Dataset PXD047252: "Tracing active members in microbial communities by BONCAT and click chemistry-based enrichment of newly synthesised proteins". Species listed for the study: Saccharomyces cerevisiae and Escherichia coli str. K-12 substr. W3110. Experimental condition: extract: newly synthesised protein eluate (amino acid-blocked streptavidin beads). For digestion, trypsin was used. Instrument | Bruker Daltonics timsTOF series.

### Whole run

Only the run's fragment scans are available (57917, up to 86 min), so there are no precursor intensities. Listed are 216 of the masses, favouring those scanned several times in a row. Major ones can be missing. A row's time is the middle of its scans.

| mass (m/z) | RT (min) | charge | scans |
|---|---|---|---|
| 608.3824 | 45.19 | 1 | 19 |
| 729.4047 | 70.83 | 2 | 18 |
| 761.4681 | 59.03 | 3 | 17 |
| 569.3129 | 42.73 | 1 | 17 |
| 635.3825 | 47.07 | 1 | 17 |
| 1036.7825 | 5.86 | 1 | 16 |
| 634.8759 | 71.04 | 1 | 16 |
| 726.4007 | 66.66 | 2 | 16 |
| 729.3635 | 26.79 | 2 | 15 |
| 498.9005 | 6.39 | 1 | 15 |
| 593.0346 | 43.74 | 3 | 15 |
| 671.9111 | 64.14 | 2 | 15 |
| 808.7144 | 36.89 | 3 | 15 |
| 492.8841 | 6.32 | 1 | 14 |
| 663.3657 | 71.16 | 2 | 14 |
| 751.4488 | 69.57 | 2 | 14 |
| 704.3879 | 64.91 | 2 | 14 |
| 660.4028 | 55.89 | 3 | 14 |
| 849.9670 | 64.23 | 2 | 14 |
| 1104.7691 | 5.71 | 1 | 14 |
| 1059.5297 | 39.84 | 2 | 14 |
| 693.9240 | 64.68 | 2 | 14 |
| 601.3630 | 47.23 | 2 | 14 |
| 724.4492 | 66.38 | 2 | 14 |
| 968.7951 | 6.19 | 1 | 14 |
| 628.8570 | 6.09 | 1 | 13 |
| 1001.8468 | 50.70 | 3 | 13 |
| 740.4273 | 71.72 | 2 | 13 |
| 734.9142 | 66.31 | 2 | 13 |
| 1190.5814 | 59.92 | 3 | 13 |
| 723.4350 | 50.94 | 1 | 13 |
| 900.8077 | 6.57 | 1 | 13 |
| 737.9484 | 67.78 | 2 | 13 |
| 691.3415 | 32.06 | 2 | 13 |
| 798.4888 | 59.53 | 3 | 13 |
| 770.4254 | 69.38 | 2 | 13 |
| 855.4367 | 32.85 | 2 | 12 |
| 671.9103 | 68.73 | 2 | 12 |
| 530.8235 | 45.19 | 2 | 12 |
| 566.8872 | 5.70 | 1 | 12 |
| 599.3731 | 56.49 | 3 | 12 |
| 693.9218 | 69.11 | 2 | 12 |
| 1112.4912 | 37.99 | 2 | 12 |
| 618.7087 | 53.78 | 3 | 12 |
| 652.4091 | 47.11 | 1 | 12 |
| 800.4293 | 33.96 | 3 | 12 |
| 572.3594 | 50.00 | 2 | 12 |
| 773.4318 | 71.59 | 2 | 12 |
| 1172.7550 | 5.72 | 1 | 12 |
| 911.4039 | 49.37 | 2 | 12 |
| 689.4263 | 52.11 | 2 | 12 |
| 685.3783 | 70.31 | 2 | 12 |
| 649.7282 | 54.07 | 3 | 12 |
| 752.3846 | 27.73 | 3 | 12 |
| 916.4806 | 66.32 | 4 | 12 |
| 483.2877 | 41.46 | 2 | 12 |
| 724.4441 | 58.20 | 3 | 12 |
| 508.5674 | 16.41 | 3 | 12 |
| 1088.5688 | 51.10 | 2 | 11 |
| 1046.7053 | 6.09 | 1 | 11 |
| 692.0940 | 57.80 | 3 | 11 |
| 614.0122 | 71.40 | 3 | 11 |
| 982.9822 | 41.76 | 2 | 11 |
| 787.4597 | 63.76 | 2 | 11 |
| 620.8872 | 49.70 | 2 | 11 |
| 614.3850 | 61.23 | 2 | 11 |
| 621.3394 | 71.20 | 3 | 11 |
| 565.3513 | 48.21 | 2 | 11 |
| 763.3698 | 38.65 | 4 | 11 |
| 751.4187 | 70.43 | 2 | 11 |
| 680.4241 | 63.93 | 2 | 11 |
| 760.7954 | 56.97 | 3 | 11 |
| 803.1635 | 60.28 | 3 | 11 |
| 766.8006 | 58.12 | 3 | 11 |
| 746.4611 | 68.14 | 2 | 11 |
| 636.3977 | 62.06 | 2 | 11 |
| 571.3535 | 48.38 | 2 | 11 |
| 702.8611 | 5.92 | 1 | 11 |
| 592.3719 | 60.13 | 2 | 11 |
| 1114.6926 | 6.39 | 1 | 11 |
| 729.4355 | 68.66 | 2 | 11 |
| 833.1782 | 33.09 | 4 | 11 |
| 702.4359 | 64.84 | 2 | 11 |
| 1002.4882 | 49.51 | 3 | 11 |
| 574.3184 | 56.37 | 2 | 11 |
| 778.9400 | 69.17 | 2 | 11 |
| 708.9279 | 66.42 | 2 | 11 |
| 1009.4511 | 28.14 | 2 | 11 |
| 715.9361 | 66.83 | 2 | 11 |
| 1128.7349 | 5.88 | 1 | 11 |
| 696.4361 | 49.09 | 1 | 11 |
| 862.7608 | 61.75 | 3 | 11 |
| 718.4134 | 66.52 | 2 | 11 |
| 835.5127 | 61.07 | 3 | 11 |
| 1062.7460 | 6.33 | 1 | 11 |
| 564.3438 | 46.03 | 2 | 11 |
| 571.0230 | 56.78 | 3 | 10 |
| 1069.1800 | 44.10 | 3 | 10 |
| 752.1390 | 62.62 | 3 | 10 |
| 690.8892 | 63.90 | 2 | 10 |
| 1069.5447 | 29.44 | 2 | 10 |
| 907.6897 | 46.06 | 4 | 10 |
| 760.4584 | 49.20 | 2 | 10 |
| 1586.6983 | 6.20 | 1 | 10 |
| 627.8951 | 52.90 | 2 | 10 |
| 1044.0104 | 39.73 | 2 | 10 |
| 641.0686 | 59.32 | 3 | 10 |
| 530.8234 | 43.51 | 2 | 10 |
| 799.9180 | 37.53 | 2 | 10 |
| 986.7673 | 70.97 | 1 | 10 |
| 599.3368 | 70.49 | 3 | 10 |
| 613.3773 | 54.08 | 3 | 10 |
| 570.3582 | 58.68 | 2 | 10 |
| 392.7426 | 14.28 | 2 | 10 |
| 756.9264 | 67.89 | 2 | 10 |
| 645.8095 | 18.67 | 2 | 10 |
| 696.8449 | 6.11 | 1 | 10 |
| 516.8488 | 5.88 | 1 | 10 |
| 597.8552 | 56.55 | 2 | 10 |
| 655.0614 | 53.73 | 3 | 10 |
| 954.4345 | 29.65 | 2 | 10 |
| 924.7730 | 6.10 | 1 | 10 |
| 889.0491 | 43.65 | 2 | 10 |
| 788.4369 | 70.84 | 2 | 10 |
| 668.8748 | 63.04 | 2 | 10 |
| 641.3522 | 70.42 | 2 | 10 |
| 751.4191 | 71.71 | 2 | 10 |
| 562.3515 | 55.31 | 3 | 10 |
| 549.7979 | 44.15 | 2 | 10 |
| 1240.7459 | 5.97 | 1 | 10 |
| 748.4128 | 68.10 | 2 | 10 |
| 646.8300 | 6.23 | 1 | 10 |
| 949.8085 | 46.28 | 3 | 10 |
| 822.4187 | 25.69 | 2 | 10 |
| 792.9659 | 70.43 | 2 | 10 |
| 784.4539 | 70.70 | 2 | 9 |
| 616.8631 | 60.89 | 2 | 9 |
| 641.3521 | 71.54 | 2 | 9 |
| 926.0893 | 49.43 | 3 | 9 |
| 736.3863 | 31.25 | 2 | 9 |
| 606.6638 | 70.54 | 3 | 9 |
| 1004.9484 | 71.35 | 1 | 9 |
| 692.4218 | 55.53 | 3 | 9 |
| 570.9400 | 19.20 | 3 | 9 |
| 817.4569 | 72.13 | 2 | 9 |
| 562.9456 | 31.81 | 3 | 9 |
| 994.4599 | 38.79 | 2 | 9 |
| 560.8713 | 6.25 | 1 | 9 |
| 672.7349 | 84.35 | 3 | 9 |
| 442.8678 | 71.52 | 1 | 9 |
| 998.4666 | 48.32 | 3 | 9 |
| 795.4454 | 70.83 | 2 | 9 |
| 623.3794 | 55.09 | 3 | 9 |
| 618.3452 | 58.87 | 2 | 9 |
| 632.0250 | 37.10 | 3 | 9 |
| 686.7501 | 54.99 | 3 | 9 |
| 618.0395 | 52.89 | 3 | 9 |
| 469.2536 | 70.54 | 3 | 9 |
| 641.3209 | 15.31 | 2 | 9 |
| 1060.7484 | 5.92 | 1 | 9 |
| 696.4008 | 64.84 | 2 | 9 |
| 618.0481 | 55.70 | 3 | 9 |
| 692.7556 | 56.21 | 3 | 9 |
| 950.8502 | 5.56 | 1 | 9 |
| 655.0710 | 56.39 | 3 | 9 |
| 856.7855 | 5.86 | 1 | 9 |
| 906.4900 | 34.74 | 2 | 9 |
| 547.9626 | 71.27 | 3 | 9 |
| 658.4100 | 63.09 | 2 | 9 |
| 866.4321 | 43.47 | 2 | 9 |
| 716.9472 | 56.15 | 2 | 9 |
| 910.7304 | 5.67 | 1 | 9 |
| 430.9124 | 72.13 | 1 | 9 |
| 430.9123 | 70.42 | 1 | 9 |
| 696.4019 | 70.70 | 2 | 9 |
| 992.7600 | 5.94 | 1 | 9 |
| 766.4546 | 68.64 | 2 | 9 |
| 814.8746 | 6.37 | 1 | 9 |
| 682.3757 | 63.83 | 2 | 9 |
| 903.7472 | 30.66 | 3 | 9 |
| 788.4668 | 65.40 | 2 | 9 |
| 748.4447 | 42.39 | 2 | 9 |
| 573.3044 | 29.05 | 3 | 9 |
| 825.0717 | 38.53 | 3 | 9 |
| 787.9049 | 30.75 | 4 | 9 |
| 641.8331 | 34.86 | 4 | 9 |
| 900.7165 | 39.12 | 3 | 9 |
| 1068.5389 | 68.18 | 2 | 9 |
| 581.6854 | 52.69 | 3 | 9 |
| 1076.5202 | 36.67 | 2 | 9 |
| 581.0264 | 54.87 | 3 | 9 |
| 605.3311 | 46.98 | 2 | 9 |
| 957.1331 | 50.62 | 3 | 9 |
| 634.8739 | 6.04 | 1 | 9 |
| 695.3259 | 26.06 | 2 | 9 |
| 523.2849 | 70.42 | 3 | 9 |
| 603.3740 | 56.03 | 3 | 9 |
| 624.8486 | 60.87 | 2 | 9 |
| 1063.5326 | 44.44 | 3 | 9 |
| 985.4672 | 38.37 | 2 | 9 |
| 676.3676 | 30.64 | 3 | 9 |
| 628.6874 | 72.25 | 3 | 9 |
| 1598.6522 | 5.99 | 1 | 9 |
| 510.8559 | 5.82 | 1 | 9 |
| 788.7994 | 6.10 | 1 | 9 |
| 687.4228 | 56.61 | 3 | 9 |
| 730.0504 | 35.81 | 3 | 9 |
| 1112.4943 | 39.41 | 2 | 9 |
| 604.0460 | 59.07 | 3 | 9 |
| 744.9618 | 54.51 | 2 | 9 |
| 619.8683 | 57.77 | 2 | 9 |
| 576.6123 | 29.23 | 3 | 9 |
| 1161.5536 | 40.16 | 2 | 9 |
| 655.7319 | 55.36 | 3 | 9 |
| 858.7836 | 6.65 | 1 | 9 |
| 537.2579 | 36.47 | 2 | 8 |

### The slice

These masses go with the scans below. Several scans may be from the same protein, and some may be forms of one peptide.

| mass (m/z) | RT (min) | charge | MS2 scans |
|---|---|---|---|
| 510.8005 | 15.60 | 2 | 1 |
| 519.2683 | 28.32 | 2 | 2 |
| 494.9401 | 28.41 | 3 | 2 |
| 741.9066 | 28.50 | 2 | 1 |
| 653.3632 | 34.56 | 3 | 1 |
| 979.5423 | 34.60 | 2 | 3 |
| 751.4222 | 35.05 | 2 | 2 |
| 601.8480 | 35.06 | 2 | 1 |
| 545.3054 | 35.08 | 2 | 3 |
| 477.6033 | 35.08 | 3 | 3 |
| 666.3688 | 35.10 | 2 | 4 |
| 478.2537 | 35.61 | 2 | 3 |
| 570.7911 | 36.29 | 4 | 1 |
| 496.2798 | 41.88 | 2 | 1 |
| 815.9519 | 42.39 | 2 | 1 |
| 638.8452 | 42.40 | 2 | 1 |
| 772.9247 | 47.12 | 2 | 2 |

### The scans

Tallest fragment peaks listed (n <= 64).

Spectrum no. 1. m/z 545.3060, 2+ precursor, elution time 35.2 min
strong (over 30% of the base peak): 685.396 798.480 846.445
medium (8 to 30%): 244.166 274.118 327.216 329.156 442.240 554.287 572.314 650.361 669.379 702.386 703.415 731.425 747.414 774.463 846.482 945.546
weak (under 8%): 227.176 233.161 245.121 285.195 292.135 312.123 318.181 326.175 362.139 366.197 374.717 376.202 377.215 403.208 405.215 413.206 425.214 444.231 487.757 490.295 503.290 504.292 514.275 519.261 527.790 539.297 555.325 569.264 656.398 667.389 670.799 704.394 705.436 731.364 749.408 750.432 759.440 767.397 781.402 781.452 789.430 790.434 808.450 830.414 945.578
Proposed peptide: GSFLLGRDPK
Posterior probability: 99%
Protein: Tryptophanase (tnaA, P0A853)
Identified fragments:
- 227.176: internal LL
- 244.166: y2
- 274.118: b3-H2O
- 292.135: b3
- 327.216: internal LGR
- 329.156: internal GRD
- 377.215: a4
- 405.215: b4
- 442.240: internal LGRD
- 572.314: y5
- 667.389: y6-H2O
- 685.396: y6
- 731.425: b7
- 781.452: y7-NH3
- 798.480: y7
- 846.445: b8
- 945.546: y8

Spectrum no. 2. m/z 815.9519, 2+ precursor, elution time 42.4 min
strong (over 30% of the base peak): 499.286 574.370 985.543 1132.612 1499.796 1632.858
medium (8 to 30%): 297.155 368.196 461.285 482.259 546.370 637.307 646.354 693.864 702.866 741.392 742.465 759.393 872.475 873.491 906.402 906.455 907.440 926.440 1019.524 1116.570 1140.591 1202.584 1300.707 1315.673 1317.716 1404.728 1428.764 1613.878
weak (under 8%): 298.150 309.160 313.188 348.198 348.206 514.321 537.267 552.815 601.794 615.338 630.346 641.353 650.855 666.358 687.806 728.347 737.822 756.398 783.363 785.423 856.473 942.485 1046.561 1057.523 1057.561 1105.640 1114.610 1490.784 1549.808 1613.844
Proposed peptide: LLPHIPADQFPAQAL
Posterior probability: 99%
Protein: Tryptophanase (tnaA, P0A853)
Identified fragments:
- 297.155: internal PAQ
- 313.188: y3-H2O
- 368.196: internal PAQA
- 461.285: b4
- 482.259: y5-NH3
- 499.286: y5
- 574.370: b5
- 615.338: b11^2
- 646.354: y6
- 650.855: b12^2
- 693.864: y13-H2O^2
- 702.866: y13^2
- 741.392: b14-H2O^2
- 742.465: b7
- 985.543: b9
- 1057.523: y10
- 1114.610: b10-H2O
- 1132.612: b10
- 1300.707: b12
- 1404.728: y13
- 1428.764: b13
- 1499.796: b14

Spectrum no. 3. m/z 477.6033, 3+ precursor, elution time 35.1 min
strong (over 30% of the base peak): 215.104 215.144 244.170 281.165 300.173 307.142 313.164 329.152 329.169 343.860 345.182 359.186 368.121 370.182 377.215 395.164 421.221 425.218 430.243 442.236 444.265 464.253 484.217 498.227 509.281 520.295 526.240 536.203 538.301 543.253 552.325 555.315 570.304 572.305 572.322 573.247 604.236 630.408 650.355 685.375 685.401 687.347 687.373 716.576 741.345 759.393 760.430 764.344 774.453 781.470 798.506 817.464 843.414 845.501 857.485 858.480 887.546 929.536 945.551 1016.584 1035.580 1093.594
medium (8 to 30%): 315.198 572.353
Relative to scan 1, this peptide measures about 341.19 Da heavier. Recurring here: that scan's y2, y5, y6 and y8.
Proposed peptide: VEIGSFLLGRDPK
Posterior probability: 50%
Also possible: other (confidence 50%)
Protein: Tryptophanase (tnaA, P0A853), if the peptide is right
Identified fragments:
- 244.170: y2
- 359.186: y3
- 572.322: y5
- 685.401: y6
- 781.470: y7-NH3
- 945.551: y8

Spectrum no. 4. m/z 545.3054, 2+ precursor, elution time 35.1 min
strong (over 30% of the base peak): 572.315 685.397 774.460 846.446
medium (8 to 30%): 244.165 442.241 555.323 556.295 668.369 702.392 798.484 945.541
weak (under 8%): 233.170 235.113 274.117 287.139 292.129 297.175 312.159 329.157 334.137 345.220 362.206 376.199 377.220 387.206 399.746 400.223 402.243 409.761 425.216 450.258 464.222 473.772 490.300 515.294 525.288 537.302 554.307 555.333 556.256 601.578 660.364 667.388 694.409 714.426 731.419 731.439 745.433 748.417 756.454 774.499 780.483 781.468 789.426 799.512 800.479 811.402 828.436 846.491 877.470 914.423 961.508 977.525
Same precursor as scan 1 and at about the same time. Shared peaks include that scan's b3, b7, b8, y2, y5, y6, y7 and y8.
Proposed peptide: GSFLLGRDPK
Posterior probability: 99%
Protein: Tryptophanase (tnaA, P0A853)
Identified fragments:
- 244.165: y2
- 274.117: b3-H2O
- 292.129: b3
- 329.157: internal GRD
- 387.206: b4-H2O
- 399.746: y7^2
- 442.241: internal LGRD
- 515.294: y4
- 554.307: y5-H2O
- 572.315: y5
- 667.388: y6-H2O
- 668.369: y6-NH3
- 685.397: y6
- 731.419: b7
- 798.484: y7
- 828.436: b8-H2O
- 846.446: b8
- 945.541: y8

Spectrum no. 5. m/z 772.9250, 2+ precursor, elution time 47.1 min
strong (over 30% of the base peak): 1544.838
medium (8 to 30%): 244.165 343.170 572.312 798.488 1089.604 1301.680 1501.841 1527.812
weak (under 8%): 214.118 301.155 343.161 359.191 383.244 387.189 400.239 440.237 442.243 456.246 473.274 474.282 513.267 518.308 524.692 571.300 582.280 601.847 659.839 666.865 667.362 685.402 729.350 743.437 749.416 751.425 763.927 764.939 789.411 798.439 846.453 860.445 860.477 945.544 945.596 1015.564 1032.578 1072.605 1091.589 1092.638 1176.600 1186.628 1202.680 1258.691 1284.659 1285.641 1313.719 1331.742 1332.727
Relative to scan 1, this peptide measures about 455.24 Da heavier. Recurring here: scan 1's y2, y5, y6, y7 and y8. Moved by the same mass: that scan's b4 to 860.445 (b8 here), b8 to 1301.680 (b12 here).
Proposed peptide: [Carbamyl]-AVEIGSFLLGRDPK
Posterior probability: 85%
Also possible: other (confidence 15%)
Protein: Tryptophanase (tnaA, P0A853)
Identified fragments:
- 214.118: b2
- 244.165: y2
- 343.161: b3
- 359.191: y3
- 387.189: internal EIGS
- 442.243: internal LGRD
- 456.246: b4
- 473.274: y8^2
- 513.267: b5
- 572.312: y5
- 582.280: b6-H2O
- 601.847: y11^2
- 685.402: y6
- 729.350: b7-H2O
- 763.927: p-H2O^2
- 798.488: y7
- 860.445: b8
- 945.544: y8
- 1015.564: y9-NH3
- 1032.578: y9
- 1089.604: y10
- 1202.680: y11
- 1284.659: b12-NH3
- 1301.680: b12
- 1313.719: y12-H2O
- 1331.742: y12
- 1544.838: p

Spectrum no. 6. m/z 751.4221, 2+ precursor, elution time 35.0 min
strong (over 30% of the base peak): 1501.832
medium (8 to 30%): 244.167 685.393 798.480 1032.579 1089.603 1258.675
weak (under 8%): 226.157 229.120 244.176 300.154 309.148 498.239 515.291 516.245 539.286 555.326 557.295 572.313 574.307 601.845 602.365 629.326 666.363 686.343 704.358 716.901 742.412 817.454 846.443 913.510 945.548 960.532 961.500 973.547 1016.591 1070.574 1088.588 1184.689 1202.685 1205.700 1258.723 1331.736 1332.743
Against scan 5, this peptide measures about 43.01 Da lighter. Shared peaks include scan 5's y6, y7, y8, y9, y10, y11, y11^2 and y12. Shifted by that mass: that scan's b3 to 300.154, b12 to 1258.675.
Proposed peptide: AVEIGSFLLGRDPK
Posterior probability: 99%
Protein: Tryptophanase (tnaA, P0A853)
Identified fragments:
- 244.167: y2
- 300.154: b3
- 515.291: y4
- 539.286: b6-H2O
- 557.295: b6
- 572.313: y5
- 601.845: y11^2
- 666.363: y12^2
- 685.393: y6
- 686.343: b7-H2O
- 704.358: b7
- 742.412: p-H2O^2
- 798.480: y7
- 945.548: y8
- 1032.579: y9
- 1089.603: y10
- 1202.685: y11
- 1258.675: b12
- 1331.736: y12
- 1501.832: p

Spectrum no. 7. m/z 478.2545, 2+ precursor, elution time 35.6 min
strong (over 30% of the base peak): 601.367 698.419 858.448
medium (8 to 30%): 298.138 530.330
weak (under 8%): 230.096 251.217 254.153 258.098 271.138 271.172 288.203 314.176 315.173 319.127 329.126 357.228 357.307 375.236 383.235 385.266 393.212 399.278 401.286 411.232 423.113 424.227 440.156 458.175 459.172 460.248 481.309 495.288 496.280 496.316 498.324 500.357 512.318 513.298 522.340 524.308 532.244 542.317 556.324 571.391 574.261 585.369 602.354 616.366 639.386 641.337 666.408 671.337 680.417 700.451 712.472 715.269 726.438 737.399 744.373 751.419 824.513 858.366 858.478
Proposed peptide: PC[Carbamidomethyl]PAELLR
Posterior probability: 99%
Protein: Tryptophanase (tnaA, P0A853)
Identified fragments:
- 230.096: a2
- 288.203: y2
- 298.138: internal PAE
- 329.126: internal C[Carbamidomethyl]PA
- 401.286: y3
- 512.318: y4-H2O
- 513.298: y4-NH3
- 524.308: internal PAELL
- 530.330: y4
- 601.367: y5
- 698.419: y6
- 858.448: y7

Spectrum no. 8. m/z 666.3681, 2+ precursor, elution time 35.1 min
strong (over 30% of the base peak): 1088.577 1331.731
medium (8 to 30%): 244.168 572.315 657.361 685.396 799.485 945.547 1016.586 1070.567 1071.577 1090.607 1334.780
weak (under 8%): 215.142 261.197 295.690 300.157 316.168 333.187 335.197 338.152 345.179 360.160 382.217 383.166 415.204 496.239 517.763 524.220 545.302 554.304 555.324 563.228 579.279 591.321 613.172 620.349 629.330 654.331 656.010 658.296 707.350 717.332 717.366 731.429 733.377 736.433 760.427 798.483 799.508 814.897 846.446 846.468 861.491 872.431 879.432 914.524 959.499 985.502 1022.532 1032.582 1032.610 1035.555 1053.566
Relative to scan 6, this peptide measures about 170.11 Da lighter. Recurring here: scan 6's y2, y5, y6, y7, y8 and y9. Shifted by that mass: that scan's b12 to 1088.577 (b10 here).
Proposed peptide: EIGSFLLGRDPK
Posterior probability: 99%
Protein: Tryptophanase (tnaA, P0A853)
Identified fragments:
- 215.142: a2
- 244.168: y2
- 300.157: b3
- 545.302: y10^2
- 554.304: y5-H2O
- 572.315: y5
- 629.330: b6-H2O
- 657.361: p-H2O^2
- 685.396: y6
- 760.427: b7
- 798.483: y7
- 945.547: y8
- 1032.582: y9
- 1070.567: b10-H2O
- 1071.577: y10-H2O
- 1088.577: b10
- 1331.731: p

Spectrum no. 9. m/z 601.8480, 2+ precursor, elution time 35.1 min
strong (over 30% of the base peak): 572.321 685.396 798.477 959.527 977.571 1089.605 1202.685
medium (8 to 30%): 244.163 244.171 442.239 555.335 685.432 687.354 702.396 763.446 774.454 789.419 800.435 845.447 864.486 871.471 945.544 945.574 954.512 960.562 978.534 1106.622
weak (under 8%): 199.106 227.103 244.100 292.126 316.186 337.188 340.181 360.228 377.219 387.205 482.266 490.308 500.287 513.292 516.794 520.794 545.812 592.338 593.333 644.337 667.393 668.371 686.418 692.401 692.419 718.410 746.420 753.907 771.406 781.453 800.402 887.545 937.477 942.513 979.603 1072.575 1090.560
Compared with scan 1, this peptide measures about 113.08 Da heavier. The peaks in common include that scan's y2, y5, y6, y7 and y8. Moved by the same mass: scan 1's b8 to 959.527 (b9 here).
Proposed peptide: IGSFLLGRDPK
Posterior probability: 99%
Protein: Tryptophanase (tnaA, P0A853)
Identified fragments:
- 244.163: y2
- 292.126: internal GSF
- 387.205: b4-H2O
- 442.239: internal LGRD
- 500.287: b5-H2O
- 516.794: y9^2
- 572.321: y5
- 593.333: p-NH3^2
- 667.393: y6-H2O
- 668.371: y6-NH3
- 685.396: y6
- 781.453: y7-NH3
- 798.477: y7
- 942.513: b9-NH3
- 945.544: y8
- 959.527: b9
- 1072.575: y10-NH3
- 1089.605: y10
- 1202.685: p

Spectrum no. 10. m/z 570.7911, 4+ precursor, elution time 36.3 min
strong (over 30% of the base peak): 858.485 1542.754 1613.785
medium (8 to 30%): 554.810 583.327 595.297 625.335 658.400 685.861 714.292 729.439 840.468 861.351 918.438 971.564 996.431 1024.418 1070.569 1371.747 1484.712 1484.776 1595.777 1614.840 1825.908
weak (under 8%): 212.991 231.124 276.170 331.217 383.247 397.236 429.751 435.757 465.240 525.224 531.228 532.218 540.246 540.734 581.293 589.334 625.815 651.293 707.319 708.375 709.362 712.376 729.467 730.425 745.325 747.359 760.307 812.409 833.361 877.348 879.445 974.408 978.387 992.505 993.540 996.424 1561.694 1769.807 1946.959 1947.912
Proposed peptide: ATYTQTHMDFIIEAFKHVK
Posterior probability: 90%
Protein: Tryptophanase (tnaA, P0A853)
Identified fragments:
- 383.247: y3
- 429.751: y7^2
- 525.224: b9^2
- 658.400: y5
- 729.439: y6
- 840.468: y7-H2O
- 858.485: y7
- 971.564: y8
- 1614.840: y13
- 1769.807: b15
- 1825.908: y15-H2O

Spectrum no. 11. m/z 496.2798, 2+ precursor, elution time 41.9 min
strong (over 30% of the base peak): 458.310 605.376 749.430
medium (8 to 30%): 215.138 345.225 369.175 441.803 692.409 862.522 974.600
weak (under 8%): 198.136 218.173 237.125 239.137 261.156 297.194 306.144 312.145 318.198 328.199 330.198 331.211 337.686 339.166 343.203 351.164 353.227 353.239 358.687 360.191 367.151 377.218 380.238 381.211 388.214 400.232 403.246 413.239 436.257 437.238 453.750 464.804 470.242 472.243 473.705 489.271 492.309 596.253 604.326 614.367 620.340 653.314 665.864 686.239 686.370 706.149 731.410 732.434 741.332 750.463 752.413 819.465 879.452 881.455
Compared with scan 8, this peptide measures about 340.18 Da lighter. Moved by the same mass: that scan's y6 to 345.225 (y3 here), y7 to 458.310 (y4 here), y8 to 605.376 (y5 here), y9 to 692.409 (y6 here).
Proposed peptide: EIGSFLLGR
Posterior probability: 99%
Protein: Tryptophanase (tnaA, P0A853)
Identified fragments:
- 215.138: a2
- 328.199: y3-NH3
- 345.225: y3
- 369.175: b4-H2O
- 458.310: y4
- 605.376: y5
- 692.409: y6
- 749.430: y7
- 862.522: y8

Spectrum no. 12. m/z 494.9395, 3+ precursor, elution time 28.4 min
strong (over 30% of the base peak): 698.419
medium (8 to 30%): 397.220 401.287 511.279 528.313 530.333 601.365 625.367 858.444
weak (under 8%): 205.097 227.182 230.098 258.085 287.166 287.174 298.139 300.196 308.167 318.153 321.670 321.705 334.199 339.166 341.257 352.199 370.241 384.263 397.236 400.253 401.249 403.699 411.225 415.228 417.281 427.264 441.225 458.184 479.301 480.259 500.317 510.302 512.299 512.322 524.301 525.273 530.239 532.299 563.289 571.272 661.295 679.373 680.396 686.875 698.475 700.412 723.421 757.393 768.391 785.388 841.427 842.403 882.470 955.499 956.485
Relative to scan 7, this peptide measures about 527.30 Da heavier. The peaks in common include scan 7's y3, y4, y5, y6 and y7.
Proposed peptide: TGKQLPC[Carbamidomethyl]PAELLR
Posterior probability: 99%
Protein: Tryptophanase (tnaA, P0A853)
Identified fragments:
- 287.174: b3
- 298.139: internal PAE
- 384.263: y3-NH3
- 397.220: b4-H2O
- 401.287: y3
- 411.225: internal PAEL
- 415.228: b4
- 427.264: internal GKQL
- 500.317: a5
- 510.302: b5-H2O
- 511.279: b5-NH3
- 512.322: y4-H2O
- 528.313: b5
- 530.333: y4
- 601.365: y5
- 625.367: b6
- 698.419: y6
- 785.388: b7
- 841.427: y7-NH3
- 858.444: y7
- 955.499: y8

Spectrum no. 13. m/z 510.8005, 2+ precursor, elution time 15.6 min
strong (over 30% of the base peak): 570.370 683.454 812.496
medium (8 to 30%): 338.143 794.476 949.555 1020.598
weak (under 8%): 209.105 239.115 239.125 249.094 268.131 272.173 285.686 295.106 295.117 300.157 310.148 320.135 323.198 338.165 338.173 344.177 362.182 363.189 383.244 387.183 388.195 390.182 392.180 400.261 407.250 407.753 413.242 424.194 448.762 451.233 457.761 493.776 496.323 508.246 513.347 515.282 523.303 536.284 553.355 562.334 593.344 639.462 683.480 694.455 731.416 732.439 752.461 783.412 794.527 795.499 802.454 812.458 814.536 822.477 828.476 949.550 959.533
Proposed peptide: AHELGLKPR
Posterior probability: 99%
Protein: 3-ketoacyl-CoA thiolase FadA (fadA, P21151)
Identified fragments:
- 209.105: b2
- 272.173: y2
- 285.686: y5^2
- 300.157: internal ELG
- 310.148: a3
- 320.135: b3-H2O
- 338.143: b3
- 383.244: y3-NH3
- 400.261: y3
- 451.233: b4
- 496.323: y4-NH3
- 508.246: b5
- 513.347: y4
- 553.355: y5-NH3
- 570.370: y5
- 683.454: y6
- 731.416: b7-H2O
- 794.476: y7-H2O
- 812.496: y7
- 828.476: b8-H2O
- 949.555: y8
- 1020.598: p

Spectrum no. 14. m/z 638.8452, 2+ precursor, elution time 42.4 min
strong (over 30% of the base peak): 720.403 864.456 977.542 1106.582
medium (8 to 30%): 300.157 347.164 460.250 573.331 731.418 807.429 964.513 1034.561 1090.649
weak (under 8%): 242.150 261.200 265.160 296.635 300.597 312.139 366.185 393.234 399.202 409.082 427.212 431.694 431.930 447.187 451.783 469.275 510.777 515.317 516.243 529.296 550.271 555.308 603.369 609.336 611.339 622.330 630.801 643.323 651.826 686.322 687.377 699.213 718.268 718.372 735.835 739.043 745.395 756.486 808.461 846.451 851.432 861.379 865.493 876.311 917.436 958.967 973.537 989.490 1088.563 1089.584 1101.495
Compared with scan 6, the neutral mass is about 225.15 Da lighter. Recurring here: that scan's b3. Moved by the same mass: that scan's y5 to 347.164 (y3 here), y6 to 460.250 (y4 here), y7 to 573.331 (y5 here), y8 to 720.403 (y6 here), y9 to 807.429 (y7 here).
Proposed peptide: AVEIGSFLLGRD
Posterior probability: 99%
Protein: Tryptophanase (tnaA, P0A853)
Identified fragments:
- 300.157: b3
- 347.164: y3
- 460.250: y4
- 573.331: y5
- 720.403: y6
- 807.429: y7
- 846.451: y8-H2O
- 864.456: y8
- 977.542: y9
- 1088.563: y10-H2O
- 1106.582: y10

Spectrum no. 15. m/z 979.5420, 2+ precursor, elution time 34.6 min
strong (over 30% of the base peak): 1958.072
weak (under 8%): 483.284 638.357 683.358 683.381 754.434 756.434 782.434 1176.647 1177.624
Proposed peptide: NAALLAEVPHSVPAVTVNR
Posterior probability: 60%
Also possible: other (confidence 40%)
Protein: 3-ketoacyl-CoA thiolase FadA (fadA, P21151), if the peptide is right
Identified fragments:
- 483.284: b5
- 638.357: y12^2
- 683.381: b7
- 756.434: y7
- 782.434: b8
- 1176.647: y11
- 1958.072: p

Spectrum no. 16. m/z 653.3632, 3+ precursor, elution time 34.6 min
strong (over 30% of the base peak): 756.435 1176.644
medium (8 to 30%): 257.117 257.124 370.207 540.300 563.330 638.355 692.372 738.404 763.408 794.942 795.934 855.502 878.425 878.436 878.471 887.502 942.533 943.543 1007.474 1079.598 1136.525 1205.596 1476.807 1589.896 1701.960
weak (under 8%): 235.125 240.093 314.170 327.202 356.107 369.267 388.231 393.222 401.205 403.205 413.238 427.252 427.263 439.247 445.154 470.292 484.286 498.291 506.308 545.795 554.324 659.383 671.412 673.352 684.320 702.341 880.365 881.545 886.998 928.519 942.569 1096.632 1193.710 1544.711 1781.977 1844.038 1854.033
Proposed peptide: NAALLAEVPHSVPAVTVNR
Posterior probability: 99%
Protein: 3-ketoacyl-CoA thiolase FadA (fadA, P21151)
Identified fragments:
- 240.093: b3-NH3
- 257.124: b3
- 314.170: internal LAE
- 370.207: b4
- 388.231: y3
- 413.238: internal LAEV
- 427.252: internal LLAE
- 540.300: y10^2
- 554.324: b6
- 638.355: y12^2
- 659.383: y6
- 738.404: y14^2
- 756.435: y7
- 794.942: y15^2
- 855.502: y8
- 886.998: y17^2
- 887.502: y17^2 iso1
- 942.533: y9
- 1079.598: y10
- 1176.644: y11
- 1701.960: y16
- 1844.038: y18

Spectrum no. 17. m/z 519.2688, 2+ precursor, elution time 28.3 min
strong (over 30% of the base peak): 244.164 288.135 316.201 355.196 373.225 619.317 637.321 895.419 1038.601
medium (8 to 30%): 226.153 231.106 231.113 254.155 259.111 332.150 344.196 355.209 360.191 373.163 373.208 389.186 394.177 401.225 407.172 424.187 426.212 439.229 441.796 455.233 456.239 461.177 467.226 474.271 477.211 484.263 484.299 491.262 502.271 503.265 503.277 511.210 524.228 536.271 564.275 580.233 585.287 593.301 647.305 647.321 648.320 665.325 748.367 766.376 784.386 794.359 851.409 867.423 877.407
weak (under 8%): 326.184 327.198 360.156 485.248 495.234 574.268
Proposed peptide: GLT[Dehydrated]FTYEPK
Posterior probability: 55%
Also possible: GLTFT[Dehydrated]YEPK (confidence 35%)
Protein: Tryptophanase (tnaA, P0A853)
Identified fragments (best match):
- 226.153: a3
- 244.164: y2
- 254.155: b3
- 326.184: internal LT[Dehydrated]F-H2O
- 344.196: internal LT[Dehydrated]F
- 355.196: y3-H2O
- 373.208: y3
- 373.225: a4
- 401.225: b4
- 474.271: a5
- 484.263: b5-H2O
- 502.271: b5
- 536.271: y4
- 619.317: y5-H2O
- 637.321: y5
- 647.321: b6-H2O
- 665.325: b6
- 766.376: y6-H2O
- 784.386: y6
- 794.359: b7
- 867.423: y7

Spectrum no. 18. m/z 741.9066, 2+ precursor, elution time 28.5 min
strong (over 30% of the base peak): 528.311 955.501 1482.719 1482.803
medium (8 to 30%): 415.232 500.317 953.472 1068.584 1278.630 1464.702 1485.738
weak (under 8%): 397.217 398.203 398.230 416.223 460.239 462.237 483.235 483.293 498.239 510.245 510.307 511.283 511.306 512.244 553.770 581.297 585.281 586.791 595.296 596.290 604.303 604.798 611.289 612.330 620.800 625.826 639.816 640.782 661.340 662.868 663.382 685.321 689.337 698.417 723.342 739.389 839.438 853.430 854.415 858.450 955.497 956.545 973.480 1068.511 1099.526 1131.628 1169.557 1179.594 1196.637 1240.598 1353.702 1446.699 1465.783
Same neutral mass as scan 12, at another charge and at about the same time. The peaks in common include that scan's b4, b5, y6, y7 and y8.
Proposed peptide: TGKQLPC[Carbamidomethyl]PAELLR
Posterior probability: 99%
Protein: Tryptophanase (tnaA, P0A853)
Identified fragments:
- 397.217: b4-H2O
- 398.203: b4-NH3
- 415.232: b4
- 500.317: a5
- 510.307: b5-H2O
- 511.283: b5-NH3
- 528.311: b5
- 662.868: y11^2
- 698.417: y6
- 858.450: y7
- 953.472: b9
- 955.501: y8
- 1068.584: y9
- 1196.637: y10
- 1482.803: p

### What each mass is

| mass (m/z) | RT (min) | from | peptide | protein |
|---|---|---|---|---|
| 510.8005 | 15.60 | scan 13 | AHELGLKPR | fadA |
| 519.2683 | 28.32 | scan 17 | GLT[Dehydrated]FTYEPK (site uncertain) | tnaA |
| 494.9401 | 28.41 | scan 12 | TGKQLPC[Carbamidomethyl]PAELLR | tnaA |
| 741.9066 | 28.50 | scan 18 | TGKQLPC[Carbamidomethyl]PAELLR | tnaA |
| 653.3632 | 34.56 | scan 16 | NAALLAEVPHSVPAVTVNR | fadA |
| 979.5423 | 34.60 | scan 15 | NAALLAEVPHSVPAVTVNR (uncertain) | fadA, if the peptide is right |
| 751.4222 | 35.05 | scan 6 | AVEIGSFLLGRDPK | tnaA |
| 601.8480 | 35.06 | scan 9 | IGSFLLGRDPK | tnaA |
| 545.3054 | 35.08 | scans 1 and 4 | GSFLLGRDPK | tnaA |
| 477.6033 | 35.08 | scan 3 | VEIGSFLLGRDPK (uncertain) | tnaA, if the peptide is right |
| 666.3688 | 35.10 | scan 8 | EIGSFLLGRDPK | tnaA |
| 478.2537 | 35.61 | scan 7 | PC[Carbamidomethyl]PAELLR | tnaA |
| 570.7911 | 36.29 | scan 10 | ATYTQTHMDFIIEAFKHVK | tnaA |
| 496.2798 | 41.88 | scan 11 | EIGSFLLGR | tnaA |
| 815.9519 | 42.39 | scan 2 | LLPHIPADQFPAQAL | tnaA |
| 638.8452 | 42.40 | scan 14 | AVEIGSFLLGRD | tnaA |
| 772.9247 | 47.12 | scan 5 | [Carbamyl]-AVEIGSFLLGRDPK | tnaA |

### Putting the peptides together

- Scans 1, 2, 4, 5, 6, 7, 8, 9, 10, 11, 12, 14, 17 and 18: 11 peptides of Tryptophanase (tnaA, P0A853). These scans cover residues 367-381, 393-419, 425-443 and 451-459 of its 471 residues. Scan 3 may belong here too.
- Scans 13 and 16: 2 peptides of 3-ketoacyl-CoA thiolase FadA (fadA, P21151). These scans cover residues 71-89 and 256-264 of its 387 residues. Scan 15 may belong here too.